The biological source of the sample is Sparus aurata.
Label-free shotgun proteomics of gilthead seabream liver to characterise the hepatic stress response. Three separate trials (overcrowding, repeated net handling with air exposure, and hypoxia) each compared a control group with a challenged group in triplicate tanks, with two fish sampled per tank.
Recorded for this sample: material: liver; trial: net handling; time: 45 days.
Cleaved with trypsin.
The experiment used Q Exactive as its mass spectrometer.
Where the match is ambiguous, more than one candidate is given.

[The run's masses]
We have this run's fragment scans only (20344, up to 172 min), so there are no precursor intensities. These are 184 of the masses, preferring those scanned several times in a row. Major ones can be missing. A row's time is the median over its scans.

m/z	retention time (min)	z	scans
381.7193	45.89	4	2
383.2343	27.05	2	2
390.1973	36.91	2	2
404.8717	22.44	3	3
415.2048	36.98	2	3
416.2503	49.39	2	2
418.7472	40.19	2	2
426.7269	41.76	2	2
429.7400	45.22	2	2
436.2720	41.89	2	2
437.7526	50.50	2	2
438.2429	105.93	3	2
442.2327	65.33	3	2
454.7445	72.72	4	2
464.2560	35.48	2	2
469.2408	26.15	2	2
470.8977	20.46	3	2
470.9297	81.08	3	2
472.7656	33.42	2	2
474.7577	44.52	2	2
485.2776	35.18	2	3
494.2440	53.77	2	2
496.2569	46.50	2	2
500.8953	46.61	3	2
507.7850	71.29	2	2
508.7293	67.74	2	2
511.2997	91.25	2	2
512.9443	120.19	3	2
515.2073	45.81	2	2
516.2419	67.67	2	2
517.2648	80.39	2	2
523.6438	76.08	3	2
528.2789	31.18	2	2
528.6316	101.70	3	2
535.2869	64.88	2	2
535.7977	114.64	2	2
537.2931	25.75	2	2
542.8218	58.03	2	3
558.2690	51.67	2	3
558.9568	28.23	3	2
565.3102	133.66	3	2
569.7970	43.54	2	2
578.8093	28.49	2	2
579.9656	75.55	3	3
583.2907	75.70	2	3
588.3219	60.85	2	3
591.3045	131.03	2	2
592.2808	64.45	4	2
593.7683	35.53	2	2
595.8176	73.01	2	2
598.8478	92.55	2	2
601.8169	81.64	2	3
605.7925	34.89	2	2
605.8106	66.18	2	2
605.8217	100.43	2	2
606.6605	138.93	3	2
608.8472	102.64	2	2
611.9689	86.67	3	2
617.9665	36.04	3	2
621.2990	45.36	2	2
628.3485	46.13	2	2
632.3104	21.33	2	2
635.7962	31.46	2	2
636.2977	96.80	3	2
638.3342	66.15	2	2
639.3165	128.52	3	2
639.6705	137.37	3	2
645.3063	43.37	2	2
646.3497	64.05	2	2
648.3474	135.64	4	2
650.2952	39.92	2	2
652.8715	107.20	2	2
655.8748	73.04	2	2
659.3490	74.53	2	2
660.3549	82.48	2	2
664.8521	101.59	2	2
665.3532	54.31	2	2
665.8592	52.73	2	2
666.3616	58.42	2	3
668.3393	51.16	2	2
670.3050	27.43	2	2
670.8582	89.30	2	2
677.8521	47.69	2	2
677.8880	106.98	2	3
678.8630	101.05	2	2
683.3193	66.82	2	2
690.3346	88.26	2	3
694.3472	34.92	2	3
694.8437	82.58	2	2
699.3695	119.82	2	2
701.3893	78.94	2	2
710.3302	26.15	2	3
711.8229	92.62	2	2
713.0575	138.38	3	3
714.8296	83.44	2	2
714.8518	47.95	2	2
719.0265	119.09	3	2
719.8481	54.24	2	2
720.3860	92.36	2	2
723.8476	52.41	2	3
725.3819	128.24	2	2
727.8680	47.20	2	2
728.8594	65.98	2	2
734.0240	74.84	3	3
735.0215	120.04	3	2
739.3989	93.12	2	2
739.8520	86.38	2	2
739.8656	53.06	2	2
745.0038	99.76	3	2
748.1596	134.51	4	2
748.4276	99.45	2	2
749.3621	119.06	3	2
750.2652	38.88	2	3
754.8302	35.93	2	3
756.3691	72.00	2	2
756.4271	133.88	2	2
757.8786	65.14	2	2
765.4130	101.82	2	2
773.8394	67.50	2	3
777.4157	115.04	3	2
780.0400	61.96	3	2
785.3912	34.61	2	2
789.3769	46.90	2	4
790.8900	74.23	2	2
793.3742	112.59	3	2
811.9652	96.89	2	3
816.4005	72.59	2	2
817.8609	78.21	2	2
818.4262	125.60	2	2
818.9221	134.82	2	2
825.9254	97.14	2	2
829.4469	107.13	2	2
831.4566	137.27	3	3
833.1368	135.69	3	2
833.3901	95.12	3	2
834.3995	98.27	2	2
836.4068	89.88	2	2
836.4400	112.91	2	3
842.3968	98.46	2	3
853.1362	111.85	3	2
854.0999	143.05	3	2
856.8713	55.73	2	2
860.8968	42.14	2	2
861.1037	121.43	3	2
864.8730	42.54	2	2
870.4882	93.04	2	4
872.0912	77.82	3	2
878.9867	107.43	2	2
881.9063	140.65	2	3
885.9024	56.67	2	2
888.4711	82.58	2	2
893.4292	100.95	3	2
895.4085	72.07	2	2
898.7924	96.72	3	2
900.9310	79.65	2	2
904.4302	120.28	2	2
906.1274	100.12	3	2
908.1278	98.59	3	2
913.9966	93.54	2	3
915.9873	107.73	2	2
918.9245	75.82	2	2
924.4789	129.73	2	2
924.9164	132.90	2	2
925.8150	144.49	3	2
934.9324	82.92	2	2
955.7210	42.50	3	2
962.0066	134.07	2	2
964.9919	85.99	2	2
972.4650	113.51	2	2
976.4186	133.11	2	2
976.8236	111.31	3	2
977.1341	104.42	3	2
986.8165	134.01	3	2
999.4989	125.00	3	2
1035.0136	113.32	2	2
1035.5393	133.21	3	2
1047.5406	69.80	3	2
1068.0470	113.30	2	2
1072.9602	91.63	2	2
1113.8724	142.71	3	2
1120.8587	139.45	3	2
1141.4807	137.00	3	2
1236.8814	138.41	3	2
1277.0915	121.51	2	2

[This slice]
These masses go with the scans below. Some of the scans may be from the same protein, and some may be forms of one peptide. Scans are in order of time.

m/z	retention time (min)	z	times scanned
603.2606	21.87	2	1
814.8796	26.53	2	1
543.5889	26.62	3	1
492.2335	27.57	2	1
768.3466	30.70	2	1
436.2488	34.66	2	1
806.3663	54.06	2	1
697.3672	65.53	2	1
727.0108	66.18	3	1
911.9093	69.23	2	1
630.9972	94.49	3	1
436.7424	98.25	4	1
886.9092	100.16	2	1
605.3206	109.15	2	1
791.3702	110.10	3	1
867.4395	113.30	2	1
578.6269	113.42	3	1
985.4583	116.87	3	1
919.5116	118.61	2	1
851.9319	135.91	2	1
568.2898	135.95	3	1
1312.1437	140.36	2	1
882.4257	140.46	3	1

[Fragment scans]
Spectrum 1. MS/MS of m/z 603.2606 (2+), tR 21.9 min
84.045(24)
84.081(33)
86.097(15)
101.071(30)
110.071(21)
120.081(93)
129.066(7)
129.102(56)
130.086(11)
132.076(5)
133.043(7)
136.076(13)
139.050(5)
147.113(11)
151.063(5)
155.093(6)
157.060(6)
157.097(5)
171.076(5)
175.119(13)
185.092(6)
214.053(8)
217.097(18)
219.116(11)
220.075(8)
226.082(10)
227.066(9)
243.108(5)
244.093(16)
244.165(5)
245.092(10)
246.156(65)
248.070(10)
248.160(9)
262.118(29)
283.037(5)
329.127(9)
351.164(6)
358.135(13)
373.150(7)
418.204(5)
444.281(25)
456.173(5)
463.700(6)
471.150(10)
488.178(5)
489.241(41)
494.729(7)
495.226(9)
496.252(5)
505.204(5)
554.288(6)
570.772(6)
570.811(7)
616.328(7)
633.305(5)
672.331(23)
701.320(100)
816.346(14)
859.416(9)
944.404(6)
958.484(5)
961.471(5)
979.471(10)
Peptide matches:
1. FNQDPDAGDAR, probability 0.99
Protein: Arginyl-tRNA--protein transferase 1 (ATE1, A0A671WXU5)
Identified fragments:
175.119 y1 +R
246.156 y2 +A
418.204 y4 +GD
489.241 y5 +A
701.320 y7 +PD
351.164 y7²⁺
816.346 y8 +D
944.404 y9 +Q
262.118 b2 +FN
505.204 b4 +QD
463.700 y9-H2O²⁺
245.092 b2-NH3
373.150 b3-NH3
488.178 b4-NH3
129.066 internal-AG
243.108 internal-NQ
244.093 internal-QD
358.135 internal-NQD
456.173 internal-QDPD
84.045 Q-NH3 immonium
101.071 Q immonium
120.081 F immonium

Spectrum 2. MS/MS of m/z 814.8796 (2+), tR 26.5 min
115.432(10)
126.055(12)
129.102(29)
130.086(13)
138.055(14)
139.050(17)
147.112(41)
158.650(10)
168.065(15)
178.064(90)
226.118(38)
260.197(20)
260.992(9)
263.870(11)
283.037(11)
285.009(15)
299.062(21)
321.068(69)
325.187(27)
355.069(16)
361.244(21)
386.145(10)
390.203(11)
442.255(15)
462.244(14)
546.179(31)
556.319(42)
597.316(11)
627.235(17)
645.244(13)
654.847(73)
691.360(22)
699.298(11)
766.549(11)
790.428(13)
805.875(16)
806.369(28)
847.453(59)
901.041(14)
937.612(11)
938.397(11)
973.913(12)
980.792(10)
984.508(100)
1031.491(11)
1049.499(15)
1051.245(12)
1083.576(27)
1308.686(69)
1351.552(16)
Peptide matches:
1. C[Carbamidomethyl]C[Carbamidomethyl]PQVHGVTNDTIK, probability 0.99
Protein: Histidine ammonia-lyase (HAL, A0A671U271)
Identified fragments:
147.112 y1 +K
260.197 y2 +I
361.244 y3 +T
691.360 y6 +TND
790.428 y7 +V
847.453 y8 +G
984.508 y9 +H
1083.576 y10 +V
1308.686 y12 +PQ
654.847 y12²⁺
321.068 b2 +C[Carbamidomethyl]C[Carbamidomethyl]
546.179 b4 +PQ
645.244 b5 +V
938.397 b8 +HGV
129.102 y1-H2O
130.086 y1-NH3
597.316 y11-H2O²⁺
627.235 b5-H2O
1351.552 b12-H2O
805.875 p-H2O²⁺
806.369 p-NH3²⁺
226.118 internal-PQ
325.187 internal-PQV
462.244 internal-PQVH

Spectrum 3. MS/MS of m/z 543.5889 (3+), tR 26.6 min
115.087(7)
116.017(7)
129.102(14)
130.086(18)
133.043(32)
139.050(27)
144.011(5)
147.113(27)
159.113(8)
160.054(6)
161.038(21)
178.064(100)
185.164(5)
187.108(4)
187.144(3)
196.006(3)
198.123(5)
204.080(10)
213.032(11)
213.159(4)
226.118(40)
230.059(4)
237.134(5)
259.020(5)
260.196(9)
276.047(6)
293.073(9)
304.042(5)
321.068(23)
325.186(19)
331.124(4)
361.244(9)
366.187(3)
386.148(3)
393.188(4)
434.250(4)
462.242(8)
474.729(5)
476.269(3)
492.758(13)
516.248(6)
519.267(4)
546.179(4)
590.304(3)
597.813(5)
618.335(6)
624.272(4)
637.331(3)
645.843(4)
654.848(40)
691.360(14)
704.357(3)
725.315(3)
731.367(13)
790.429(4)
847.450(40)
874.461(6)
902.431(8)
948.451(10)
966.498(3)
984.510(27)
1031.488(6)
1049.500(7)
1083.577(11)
The same neutral mass as scan 2, at another charge and at about the same time. The peaks in common include scan 2's y2, y3, y6, y7, y8, y9, y10 and y12²⁺.
Peptide matches:
1. C[Carbamidomethyl]C[Carbamidomethyl]PQVHGVTNDTIK, probability 0.99
Protein: Histidine ammonia-lyase (HAL, A0A671U271)
Identified fragments:
147.113 y1 +K
260.196 y2 +I
361.244 y3 +T
476.269 y4 +D
691.360 y6 +TN
790.429 y7 +V
847.450 y8 +G
984.510 y9 +H
492.758 y9²⁺
1083.577 y10 +V
654.848 y12²⁺ +PQ
321.068 b2 +C[Carbamidomethyl]C[Carbamidomethyl]
546.179 b4 +PQ
129.102 y1-H2O
130.086 y1-NH3
966.498 y9-H2O
597.813 y11-NH3²⁺
645.843 y12-H2O²⁺
133.043 a1
293.073 a2
198.123 internal-PQ-CO
226.118 internal-PQ
237.134 internal-VH
325.186 internal-PQV
331.124 internal-TND
386.148 internal-C[Carbamidomethyl]PQ
462.242 internal-PQVH
519.267 internal-PQVHG
618.335 internal-PQVHGV

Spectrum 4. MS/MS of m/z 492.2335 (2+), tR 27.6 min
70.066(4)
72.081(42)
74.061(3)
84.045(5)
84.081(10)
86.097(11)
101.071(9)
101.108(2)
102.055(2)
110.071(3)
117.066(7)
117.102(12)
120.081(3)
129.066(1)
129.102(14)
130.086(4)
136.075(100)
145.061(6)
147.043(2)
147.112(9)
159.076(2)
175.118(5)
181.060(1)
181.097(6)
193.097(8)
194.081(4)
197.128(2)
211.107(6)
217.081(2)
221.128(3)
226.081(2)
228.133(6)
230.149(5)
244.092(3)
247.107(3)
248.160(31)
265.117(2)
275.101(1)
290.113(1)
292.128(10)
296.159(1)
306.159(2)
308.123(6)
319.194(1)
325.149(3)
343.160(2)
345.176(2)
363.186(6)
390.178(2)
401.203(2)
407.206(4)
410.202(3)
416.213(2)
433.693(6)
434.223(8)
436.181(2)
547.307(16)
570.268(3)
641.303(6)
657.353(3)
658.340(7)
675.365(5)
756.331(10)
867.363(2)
Peptide matches:
1. VQDAYTMR, probability 0.99
Protein: Histidine ammonia-lyase (HAL, A0A671U271)
Identified fragments:
175.118 y1 +R
306.159 y2 +M
407.206 y3 +T
570.268 y4 +Y
641.303 y5 +A
756.331 y6 +D
228.133 b2 +VQ
343.160 b3 +D
390.178 y3-NH3
867.363 y7-NH3
433.693 y7-H2O²⁺
211.107 b2-NH3
325.149 b3-H2O
244.092 internal-QD
247.107 internal-YT-H2O
265.117 internal-YT
72.081 V immonium
74.061 T immonium
84.045 Q-NH3 immonium
101.071 Q immonium
136.075 Y immonium

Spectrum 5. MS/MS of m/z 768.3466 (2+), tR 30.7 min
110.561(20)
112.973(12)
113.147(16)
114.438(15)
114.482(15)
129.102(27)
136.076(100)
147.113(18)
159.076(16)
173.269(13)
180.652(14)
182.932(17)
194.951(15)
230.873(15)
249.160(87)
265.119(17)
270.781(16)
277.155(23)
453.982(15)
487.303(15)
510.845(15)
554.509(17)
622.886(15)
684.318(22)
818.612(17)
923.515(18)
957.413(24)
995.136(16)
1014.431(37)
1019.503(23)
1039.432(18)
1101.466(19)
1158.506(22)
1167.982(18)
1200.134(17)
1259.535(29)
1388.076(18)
Peptide matches:
1. IYTGSGGTDYSESAK, probability 0.99
Protein: Ig-like domain-containing protein (A0A671WY18)
Identified fragments:
147.113 y1 +K
684.318 y6
957.413 y9 +GTD
1014.431 y10 +G
1101.466 y11 +S
1259.535 y13 +TG
277.155 b2 +IY
129.102 y1-H2O
249.160 a2
159.076 internal-TG
265.119 internal-YT
136.076 Y immonium

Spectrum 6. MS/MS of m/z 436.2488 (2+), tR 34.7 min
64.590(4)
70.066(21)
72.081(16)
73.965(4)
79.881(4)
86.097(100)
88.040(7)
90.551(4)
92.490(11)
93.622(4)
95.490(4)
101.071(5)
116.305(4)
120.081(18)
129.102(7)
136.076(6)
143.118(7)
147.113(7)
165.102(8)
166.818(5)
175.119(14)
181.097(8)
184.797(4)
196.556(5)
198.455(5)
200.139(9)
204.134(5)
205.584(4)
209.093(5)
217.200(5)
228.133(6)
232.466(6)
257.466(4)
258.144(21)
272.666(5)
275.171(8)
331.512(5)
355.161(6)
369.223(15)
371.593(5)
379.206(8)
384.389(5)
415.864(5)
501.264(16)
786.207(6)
Peptide matches:
1. SGLLPEQK, probability 0.95
Protein: Vigilin (HDLBP, A0A671VJ82)
Identified fragments:
147.113 y1 +K
275.171 y2 +Q
501.264 y4 +PE
258.144 b3 +SGL
129.102 y1-H2O
355.161 internal-PEQ
70.066 P immonium
86.097 L/I immonium
101.071 Q immonium

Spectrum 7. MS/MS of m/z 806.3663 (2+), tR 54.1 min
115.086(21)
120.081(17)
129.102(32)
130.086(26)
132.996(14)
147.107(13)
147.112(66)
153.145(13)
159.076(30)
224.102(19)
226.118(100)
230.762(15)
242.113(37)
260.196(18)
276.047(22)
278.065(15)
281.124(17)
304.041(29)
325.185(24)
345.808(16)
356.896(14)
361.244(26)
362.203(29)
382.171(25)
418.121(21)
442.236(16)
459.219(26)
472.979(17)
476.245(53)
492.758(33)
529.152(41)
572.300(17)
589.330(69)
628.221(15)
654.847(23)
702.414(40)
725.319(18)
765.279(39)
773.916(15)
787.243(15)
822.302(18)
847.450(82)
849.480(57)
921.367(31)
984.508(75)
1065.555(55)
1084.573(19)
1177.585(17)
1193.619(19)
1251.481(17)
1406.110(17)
Relative to scan 2, this peptide measures about 17.03 Da lighter. The peaks in common include that scan's y1, y2, y3, y8, y9 and y12²⁺. Shifted by that mass: that scan's b2 to 304.041, b4 to 529.152, b5 to 628.221, b8 to 921.367.
Peptide matches:
1. C[Pyro-carbamidomethyl]C[Carbamidomethyl]PQVHGVTNDTIK, probability 0.90
Protein: Histidine ammonia-lyase (HAL, A0A671U271)
Identified fragments:
147.112 y1 +K
260.196 y2 +I
361.244 y3 +T
847.450 y8
984.508 y9 +H
492.758 y9²⁺
654.847 y12²⁺ +PQV
304.041 b2 +C[Pyro-carbamidomethyl]C[Carbamidomethyl]
529.152 b4 +PQ
628.221 b5 +V
765.279 b6 +H
822.302 b7 +G
921.367 b8 +V
1251.481 b11 +TND
129.102 y1-H2O
130.086 y1-NH3
572.300 y5-H2O
1193.619 y11-H2O
276.047 a2
226.118 internal-PQ
325.185 internal-PQV

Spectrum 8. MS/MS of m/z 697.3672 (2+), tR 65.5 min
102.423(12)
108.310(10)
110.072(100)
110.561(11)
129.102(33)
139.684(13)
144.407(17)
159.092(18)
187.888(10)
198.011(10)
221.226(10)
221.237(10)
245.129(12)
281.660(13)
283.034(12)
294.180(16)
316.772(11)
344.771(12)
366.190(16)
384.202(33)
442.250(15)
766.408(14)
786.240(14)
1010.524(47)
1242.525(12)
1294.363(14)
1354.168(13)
Peptide matches:
1. VFHPFITGAYNK, probability 0.60
Protein: Vigilin (HDLBP, A0A671VJ82), if the peptide is right
Identified fragments:
766.408 y7
1010.524 y9 +PF
384.202 b3 +VFH
129.102 y1-H2O
366.190 b3-H2O
245.129 internal-PF
110.072 H immonium

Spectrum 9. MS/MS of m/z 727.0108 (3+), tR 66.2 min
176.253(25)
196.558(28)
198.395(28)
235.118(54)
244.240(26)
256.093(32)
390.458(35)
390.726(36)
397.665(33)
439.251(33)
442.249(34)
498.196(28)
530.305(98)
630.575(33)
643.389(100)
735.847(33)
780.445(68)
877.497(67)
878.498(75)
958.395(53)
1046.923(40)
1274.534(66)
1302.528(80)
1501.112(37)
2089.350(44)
Peptide matches:
1. [Gln->pyro-Glu]-QMERDESVGESAPHIANIGR, probability 0.90
Protein: F-actin-capping protein subunit beta (CAPZB, A0A671TJJ0)
Identified fragments:
530.305 y5
643.389 y6 +I
780.445 y7 +H
390.726 y7²⁺
877.497 y8 +P
439.251 y8²⁺
958.395 b8
1302.528 b12
1274.534 a12
235.118 internal-PH

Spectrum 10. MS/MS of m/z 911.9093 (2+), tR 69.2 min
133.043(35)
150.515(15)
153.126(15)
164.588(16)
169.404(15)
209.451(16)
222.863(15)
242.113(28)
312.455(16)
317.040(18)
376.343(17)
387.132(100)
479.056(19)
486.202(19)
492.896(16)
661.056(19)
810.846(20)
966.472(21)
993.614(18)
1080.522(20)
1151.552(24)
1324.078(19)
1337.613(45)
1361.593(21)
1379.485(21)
Peptide matches:
1. C[Carbamidomethyl]PEVGEANAMC[Carbamidomethyl]IATATK, probability 0.90
Protein: pyridoxal 5'-phosphate synthase (PNPO, A0A671WPR2)
Identified fragments:
966.472 y9
1080.522 y10 +N
1151.552 y11 +A
1337.613 y13 +GE
387.132 b3 +C[Carbamidomethyl]PE
486.202 b4 +V
133.043 a1

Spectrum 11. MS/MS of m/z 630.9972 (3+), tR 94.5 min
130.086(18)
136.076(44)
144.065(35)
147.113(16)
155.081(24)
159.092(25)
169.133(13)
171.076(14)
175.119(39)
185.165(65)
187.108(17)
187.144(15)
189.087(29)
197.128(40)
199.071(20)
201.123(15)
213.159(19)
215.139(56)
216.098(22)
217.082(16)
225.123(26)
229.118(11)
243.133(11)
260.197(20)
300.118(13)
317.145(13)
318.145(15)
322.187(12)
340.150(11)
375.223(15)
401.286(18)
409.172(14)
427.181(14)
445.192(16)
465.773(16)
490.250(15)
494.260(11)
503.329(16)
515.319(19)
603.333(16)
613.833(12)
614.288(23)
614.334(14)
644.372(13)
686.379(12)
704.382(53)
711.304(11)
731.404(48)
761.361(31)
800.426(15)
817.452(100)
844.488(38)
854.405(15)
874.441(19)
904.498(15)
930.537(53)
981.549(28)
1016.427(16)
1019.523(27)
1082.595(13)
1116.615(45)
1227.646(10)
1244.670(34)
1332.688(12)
Peptide matches:
1. DTTNTIQWLGQESLKR as its M+1 isotope, probability 0.90
Protein: Histidine ammonia-lyase (HAL, A0A671U271)
Identified fragments:
175.119 y1 +R
503.329 y4 +SLK
817.452 y7 +GQE
930.537 y8 +L
465.773 y8²⁺
1116.615 y9 +W
1244.670 y10 +Q
217.082 b2 +DT
800.426 y7-NH3
1227.646 y10-NH3
613.833 y10-H2O²⁺
614.334 y10-NH3²⁺
199.071 b2-H2O
300.118 b3-H2O
189.087 a2
317.145 internal-TTN
159.092 W immonium

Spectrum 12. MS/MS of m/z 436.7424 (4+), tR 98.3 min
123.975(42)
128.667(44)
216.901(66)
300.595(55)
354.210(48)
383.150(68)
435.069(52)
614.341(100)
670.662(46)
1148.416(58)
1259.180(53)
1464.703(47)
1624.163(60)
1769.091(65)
Peptide matches:
1. MHNILVTAIHPGWVR, probability 0.60
Protein: Zgc:158868 (zgc:158868, A0A671Y4L5), if the peptide is right
Identified fragments:
614.341 y5
383.150 b3 +MHN

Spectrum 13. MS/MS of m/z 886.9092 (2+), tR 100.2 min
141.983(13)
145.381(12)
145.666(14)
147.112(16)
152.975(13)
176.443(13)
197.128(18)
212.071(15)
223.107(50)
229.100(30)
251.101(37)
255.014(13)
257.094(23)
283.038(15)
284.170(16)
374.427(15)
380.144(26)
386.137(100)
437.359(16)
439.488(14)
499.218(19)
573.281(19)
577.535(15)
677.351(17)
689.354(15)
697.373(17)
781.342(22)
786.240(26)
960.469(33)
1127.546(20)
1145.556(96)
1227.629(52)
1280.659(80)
Peptide matches:
1. C[Pyro-carbamidomethyl]IELEPDNATTYVHK, probability 0.40
Protein: Mitochondrial import receptor subunit TOM70 (TOMM70, A0A671WCC5), if the peptide is right
Identified fragments:
147.112 y1 +K
284.170 y2 +H
1145.556 y10
573.281 y10²⁺
257.094 b2 +C[Pyro-carbamidomethyl]I
386.137 b3 +E
499.218 b4 +L
1127.546 y10-H2O
229.100 a2

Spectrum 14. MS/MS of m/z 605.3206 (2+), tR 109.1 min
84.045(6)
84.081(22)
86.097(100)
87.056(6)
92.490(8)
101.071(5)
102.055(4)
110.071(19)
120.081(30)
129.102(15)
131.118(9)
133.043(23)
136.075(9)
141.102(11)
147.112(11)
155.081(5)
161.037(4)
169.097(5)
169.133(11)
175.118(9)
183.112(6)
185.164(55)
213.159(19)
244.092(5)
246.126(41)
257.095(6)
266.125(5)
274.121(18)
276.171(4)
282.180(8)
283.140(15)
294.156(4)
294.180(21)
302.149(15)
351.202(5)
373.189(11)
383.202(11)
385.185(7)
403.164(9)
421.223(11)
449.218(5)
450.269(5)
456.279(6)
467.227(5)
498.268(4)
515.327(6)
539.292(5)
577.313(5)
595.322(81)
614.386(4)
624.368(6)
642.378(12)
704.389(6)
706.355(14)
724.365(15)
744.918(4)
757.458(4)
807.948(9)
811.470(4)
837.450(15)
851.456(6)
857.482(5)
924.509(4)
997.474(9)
Peptide matches:
1. VLC[Carbamidomethyl]IEPGFFK, probability 0.99
Protein: Dehydrogenase/reductase 9 (DHRS9, A0A671UUN0)
Identified fragments:
147.112 y1 +K
294.180 y2 +F
498.268 y4 +GF
595.322 y5 +P
724.365 y6 +E
837.450 y7 +I
997.474 y8 +C[Carbamidomethyl]
213.159 b2 +VL
373.189 b3 +C[Carbamidomethyl]
129.102 y1-H2O
276.171 y2-H2O
706.355 y6-H2O
185.164 a2
155.081 internal-PG
246.126 internal-LC[Carbamidomethyl]-CO
274.121 internal-LC[Carbamidomethyl]
302.149 internal-PGF
403.164 internal-C[Carbamidomethyl]IE
449.218 internal-PGFF
84.045 E-H2O immonium
84.081 K-NH3 immonium
86.097 L/I immonium
102.055 E immonium
120.081 F immonium
133.043 C(cam) immonium

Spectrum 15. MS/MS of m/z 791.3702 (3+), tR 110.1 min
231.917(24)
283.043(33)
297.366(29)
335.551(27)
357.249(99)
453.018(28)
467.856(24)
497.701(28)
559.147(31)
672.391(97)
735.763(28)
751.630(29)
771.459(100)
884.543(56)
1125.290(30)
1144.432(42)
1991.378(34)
Peptide matches:
1. YKGDEDC[Carbamidomethyl]FEESQLVSLDPIK, probability 0.90
Protein: pyridoxal 5'-phosphate synthase (PNPO, A0A671WPR2)
Identified fragments:
357.249 y3 +PIK
672.391 y6 +SLD
771.459 y7 +V
884.543 y8 +L
1144.432 b9

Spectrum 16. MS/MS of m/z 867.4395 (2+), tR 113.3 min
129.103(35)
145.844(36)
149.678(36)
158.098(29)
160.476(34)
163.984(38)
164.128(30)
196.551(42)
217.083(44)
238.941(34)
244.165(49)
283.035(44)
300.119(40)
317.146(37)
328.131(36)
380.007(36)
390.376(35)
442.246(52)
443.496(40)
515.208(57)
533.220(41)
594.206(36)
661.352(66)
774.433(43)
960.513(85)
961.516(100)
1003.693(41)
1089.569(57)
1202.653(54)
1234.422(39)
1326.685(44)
Peptide matches:
1. DTTNTIQWLGQESLK, probability 0.90
Protein: Histidine ammonia-lyase (HAL, A0A671U271)
Identified fragments:
661.352 y6
774.433 y7 +L
960.513 y8 +W
217.083 b2 +DT
533.220 b5 +TNT
129.103 y1-H2O
300.119 b3-H2O
515.208 b5-H2O
317.146 internal-TTN
961.516 y8 isotope

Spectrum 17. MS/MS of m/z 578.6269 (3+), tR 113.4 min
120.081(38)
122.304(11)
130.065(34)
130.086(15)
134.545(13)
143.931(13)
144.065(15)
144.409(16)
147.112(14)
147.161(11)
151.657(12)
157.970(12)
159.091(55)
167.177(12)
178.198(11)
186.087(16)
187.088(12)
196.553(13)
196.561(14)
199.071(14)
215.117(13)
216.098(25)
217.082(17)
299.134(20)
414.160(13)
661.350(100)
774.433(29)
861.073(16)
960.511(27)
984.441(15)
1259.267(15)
The same neutral mass as scan 16, in a different charge state and at about the same time. Recurring here: that scan's b2, y6, y7 and y8.
Peptide matches:
1. DTTNTIQWLGQESLK, probability 0.90
Protein: Histidine ammonia-lyase (HAL, A0A671U271)
Identified fragments:
147.112 y1 +K
661.350 y6
774.433 y7 +L
960.511 y8 +W
217.082 b2 +DT
130.086 y1-NH3
199.071 b2-H2O
414.160 b4-H2O
186.087 internal-GQ
216.098 internal-TN
159.091 W immonium

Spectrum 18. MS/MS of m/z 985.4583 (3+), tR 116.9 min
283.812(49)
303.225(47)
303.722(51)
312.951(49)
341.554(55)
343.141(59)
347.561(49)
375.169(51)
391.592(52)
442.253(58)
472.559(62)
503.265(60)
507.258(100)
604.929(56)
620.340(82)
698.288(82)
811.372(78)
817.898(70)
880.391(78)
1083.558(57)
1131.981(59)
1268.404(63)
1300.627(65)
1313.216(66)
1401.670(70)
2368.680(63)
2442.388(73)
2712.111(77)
Peptide matches:
1. HTC[Carbamidomethyl]EGILSMANAGPNTNGSQFFIC[Carbamidomethyl]TVK, probability 0.60
Protein: Peptidyl-prolyl cis-trans isomerase (LOC115581389, A0A671TNN9), if the peptide is right
Identified fragments:
507.258 y4
620.340 y5 +I
1300.627 y11
1401.670 y12 +T
698.288 b6
811.372 b7 +L
880.391 b8-H2O
375.169 internal-IC[Carbamidomethyl]T

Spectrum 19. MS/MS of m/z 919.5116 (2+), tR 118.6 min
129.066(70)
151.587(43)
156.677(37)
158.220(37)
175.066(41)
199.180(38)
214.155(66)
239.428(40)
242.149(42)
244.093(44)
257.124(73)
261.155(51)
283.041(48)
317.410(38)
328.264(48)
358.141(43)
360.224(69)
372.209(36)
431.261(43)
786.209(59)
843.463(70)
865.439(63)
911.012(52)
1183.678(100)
Peptide matches:
1. QIGADGLNLLINNAAVNK, probability 0.90
Protein: Zgc:158868 (zgc:158868, A0A671Y4L5)
Identified fragments:
261.155 y2 +NK
360.224 y3 +V
431.261 y4 +A
843.463 y8
1183.678 y11 +NLL
242.149 b2 +QI
865.439 b9-NH3
214.155 a2
129.066 internal-GA
244.093 internal-GAD
257.124 internal-NAA

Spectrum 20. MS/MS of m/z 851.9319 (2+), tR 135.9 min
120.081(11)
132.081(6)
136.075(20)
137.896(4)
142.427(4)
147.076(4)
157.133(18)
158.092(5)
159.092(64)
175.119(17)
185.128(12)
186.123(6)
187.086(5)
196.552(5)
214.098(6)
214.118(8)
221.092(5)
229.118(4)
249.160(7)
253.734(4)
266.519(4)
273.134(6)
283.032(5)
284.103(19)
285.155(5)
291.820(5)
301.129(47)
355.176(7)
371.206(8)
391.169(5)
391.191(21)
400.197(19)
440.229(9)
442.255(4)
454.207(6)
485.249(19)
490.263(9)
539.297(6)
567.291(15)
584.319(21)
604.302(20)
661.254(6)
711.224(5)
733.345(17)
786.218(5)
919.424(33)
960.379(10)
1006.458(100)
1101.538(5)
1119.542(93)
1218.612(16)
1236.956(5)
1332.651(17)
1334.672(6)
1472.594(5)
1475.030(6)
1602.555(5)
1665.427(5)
Peptide matches:
1. AIWNVISWENVSER, probability 0.99
Protein: Superoxide dismutase (Mn-SOD, M9P0B0)
Identified fragments:
175.119 y1 +R
391.191 y3 +SE
490.263 y4 +V
604.302 y5 +N
733.345 y6 +E
919.424 y7 +W
1006.458 y8 +S
1119.542 y9 +I
1218.612 y10 +V
1332.651 y11 +N
185.128 b2 +AI
371.206 b3 +W
485.249 b4 +N
584.319 b5 +V
158.092 y1-NH3
1101.538 y9-H2O
567.291 b5-NH3
157.133 a2
186.123 internal-NV-CO
214.118 internal-NV
273.134 internal-WN-CO
301.129 internal-WN
400.197 internal-WNV
159.092 W immonium

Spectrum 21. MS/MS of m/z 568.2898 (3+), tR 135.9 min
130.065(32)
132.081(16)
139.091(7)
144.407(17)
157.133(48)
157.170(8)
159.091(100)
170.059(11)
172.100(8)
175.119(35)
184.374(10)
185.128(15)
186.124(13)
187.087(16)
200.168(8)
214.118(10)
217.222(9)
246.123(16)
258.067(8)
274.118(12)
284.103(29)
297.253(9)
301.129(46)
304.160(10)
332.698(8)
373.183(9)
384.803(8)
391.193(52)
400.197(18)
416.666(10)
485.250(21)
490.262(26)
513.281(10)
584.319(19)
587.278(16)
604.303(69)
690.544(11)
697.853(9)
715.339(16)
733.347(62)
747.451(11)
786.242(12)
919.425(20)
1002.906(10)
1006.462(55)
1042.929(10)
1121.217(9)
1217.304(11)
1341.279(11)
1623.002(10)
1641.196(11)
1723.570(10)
The same neutral mass as scan 20, in a different charge state and at about the same time. The peaks in common include scan 20's b5, y1, y3, y4, y5, y6, y7 and y8.
Peptide matches:
1. AIWNVISWENVSER, probability 0.99
Protein: Superoxide dismutase (Mn-SOD, M9P0B0)
Identified fragments:
175.119 y1 +R
304.160 y2 +E
391.193 y3 +S
490.262 y4 +V
604.303 y5 +N
733.347 y6 +E
919.425 y7 +W
1006.462 y8 +S
185.128 b2 +AI
485.250 b4 +WN
584.319 b5 +V
373.183 y3-H2O
587.278 y5-NH3
715.339 y6-H2O
157.133 a2
186.124 internal-NV-CO
214.118 internal-NV
246.123 internal-SW-CO
274.118 internal-SW
301.129 internal-WN
400.197 internal-WNV
513.281 internal-IWNV
159.091 W immonium

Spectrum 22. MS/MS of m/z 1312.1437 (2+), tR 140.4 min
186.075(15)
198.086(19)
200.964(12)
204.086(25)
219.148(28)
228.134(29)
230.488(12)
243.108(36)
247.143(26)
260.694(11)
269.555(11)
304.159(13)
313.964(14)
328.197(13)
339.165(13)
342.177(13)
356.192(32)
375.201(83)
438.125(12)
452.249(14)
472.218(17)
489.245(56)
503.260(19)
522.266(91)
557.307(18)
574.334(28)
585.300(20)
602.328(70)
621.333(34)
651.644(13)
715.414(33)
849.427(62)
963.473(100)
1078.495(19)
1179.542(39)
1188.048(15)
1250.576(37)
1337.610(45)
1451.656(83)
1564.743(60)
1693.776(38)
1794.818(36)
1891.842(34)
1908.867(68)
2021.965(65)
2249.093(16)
Peptide matches:
1. FVQNIINTEINSATDNPMVFAER, probability 0.99
Protein: Histidine ammonia-lyase (HAL, A0A671U271)
Identified fragments:
304.159 y2 +ER
522.266 y4 +FA
621.333 y5 +V
849.427 y7 +PM
963.473 y8 +N
1078.495 y9 +D
1179.542 y10 +T
1250.576 y11 +A
1337.610 y12 +S
1451.656 y13 +N
1564.743 y14 +I
1693.776 y15 +E
1794.818 y16 +T
1908.867 y17 +N
2021.965 y18 +I
247.143 b2 +FV
375.201 b3 +Q
489.245 b4 +N
602.328 b5 +I
715.414 b6 +I
2249.093 b20
1891.842 y17-NH3
472.218 b4-NH3
585.300 b5-NH3
219.148 a2
574.334 a5
228.134 internal-VQ
243.108 internal-QN
342.177 internal-VQN
356.192 internal-QNI

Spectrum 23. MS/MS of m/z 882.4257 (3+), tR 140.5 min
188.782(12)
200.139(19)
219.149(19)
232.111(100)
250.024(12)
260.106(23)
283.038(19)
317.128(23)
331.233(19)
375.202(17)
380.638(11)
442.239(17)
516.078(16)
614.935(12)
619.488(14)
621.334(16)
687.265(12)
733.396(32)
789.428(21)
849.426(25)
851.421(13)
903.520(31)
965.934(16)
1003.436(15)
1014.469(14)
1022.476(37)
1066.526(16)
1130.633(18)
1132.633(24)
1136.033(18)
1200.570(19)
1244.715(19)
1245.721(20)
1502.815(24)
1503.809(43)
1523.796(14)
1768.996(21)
Peptide matches:
1. FVQNIINTEINSATDNPMVFAER and a sodium ion in place of a proton (+21.982 Da), position not fixed by the fragments, probability 0.40
Protein: Histidine ammonia-lyase (HAL, A0A671U271), if the peptide is right
Identified fragments:
621.334 y5
849.426 y7 +PM
965.934 y17²⁺
1022.476 y18²⁺ +I
1136.033 y20²⁺ +NI
375.202 b3 +FVQ
219.149 a2

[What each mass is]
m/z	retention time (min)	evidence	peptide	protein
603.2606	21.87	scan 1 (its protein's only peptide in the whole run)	FNQDPDAGDAR	ATE1 (rests on one peptide)
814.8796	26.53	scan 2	C[Carbamidomethyl]C[Carbamidomethyl]PQVHGVTNDTIK	HAL
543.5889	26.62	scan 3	C[Carbamidomethyl]C[Carbamidomethyl]PQVHGVTNDTIK	HAL
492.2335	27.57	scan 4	VQDAYTMR	HAL
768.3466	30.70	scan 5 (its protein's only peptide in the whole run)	IYTGSGGTDYSESAK	Ig-like domain-containing protein (A0A671WY18) (rests on one peptide)
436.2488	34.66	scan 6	SGLLPEQK	HDLBP
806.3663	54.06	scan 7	C[Pyro-carbamidomethyl]C[Carbamidomethyl]PQVHGVTNDTIK	HAL
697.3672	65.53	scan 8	VFHPFITGAYNK (uncertain)	HDLBP, if the peptide is right
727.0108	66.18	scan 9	[Gln->pyro-Glu]-QMERDESVGESAPHIANIGR	CAPZB
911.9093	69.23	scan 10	C[Carbamidomethyl]PEVGEANAMC[Carbamidomethyl]IATATK	PNPO
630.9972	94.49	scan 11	DTTNTIQWLGQESLKR as its M+1 isotope	HAL
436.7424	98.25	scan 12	MHNILVTAIHPGWVR (uncertain)	Zgc:158868 (A0A671Y4L5), if the peptide is right
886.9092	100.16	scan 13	C[Pyro-carbamidomethyl]IELEPDNATTYVHK (only a guess)	TOMM70, if the peptide is right
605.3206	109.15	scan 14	VLC[Carbamidomethyl]IEPGFFK	DHRS9
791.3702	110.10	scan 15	YKGDEDC[Carbamidomethyl]FEESQLVSLDPIK	PNPO
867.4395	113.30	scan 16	DTTNTIQWLGQESLK	HAL
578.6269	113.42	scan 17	DTTNTIQWLGQESLK	HAL
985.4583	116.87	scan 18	HTC[Carbamidomethyl]EGILSMANAGPNTNGSQFFIC[Carbamidomethyl]TVK (uncertain)	Peptidyl-prolyl cis-trans isomerase (A0A671TNN9), if the peptide is right
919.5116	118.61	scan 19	QIGADGLNLLINNAAVNK	Zgc:158868 (A0A671Y4L5)
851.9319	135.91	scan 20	AIWNVISWENVSER	Mn-SOD
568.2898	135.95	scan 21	AIWNVISWENVSER	Mn-SOD
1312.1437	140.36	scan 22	FVQNIINTEINSATDNPMVFAER	HAL
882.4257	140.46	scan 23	FVQNIINTEINSATDNPMVFAER plus a sodium ion in place of a proton (+21.982 Da), site not determined (only a guess)	HAL, if the peptide is right

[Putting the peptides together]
- Scans 2, 3, 4, 7, 11, 16, 17 and 22: 5 peptides of Histidine ammonia-lyase (HAL, A0A671U271). These scans cover residues 19-34 and 421-465 of its 684 residues. Scan 23 may belong here too.
- Scans 10 and 15: 2 peptides of pyridoxal 5'-phosphate synthase (PNPO, A0A671WPR2). These scans cover residues 66-85 and 97-113 of its 285 residues.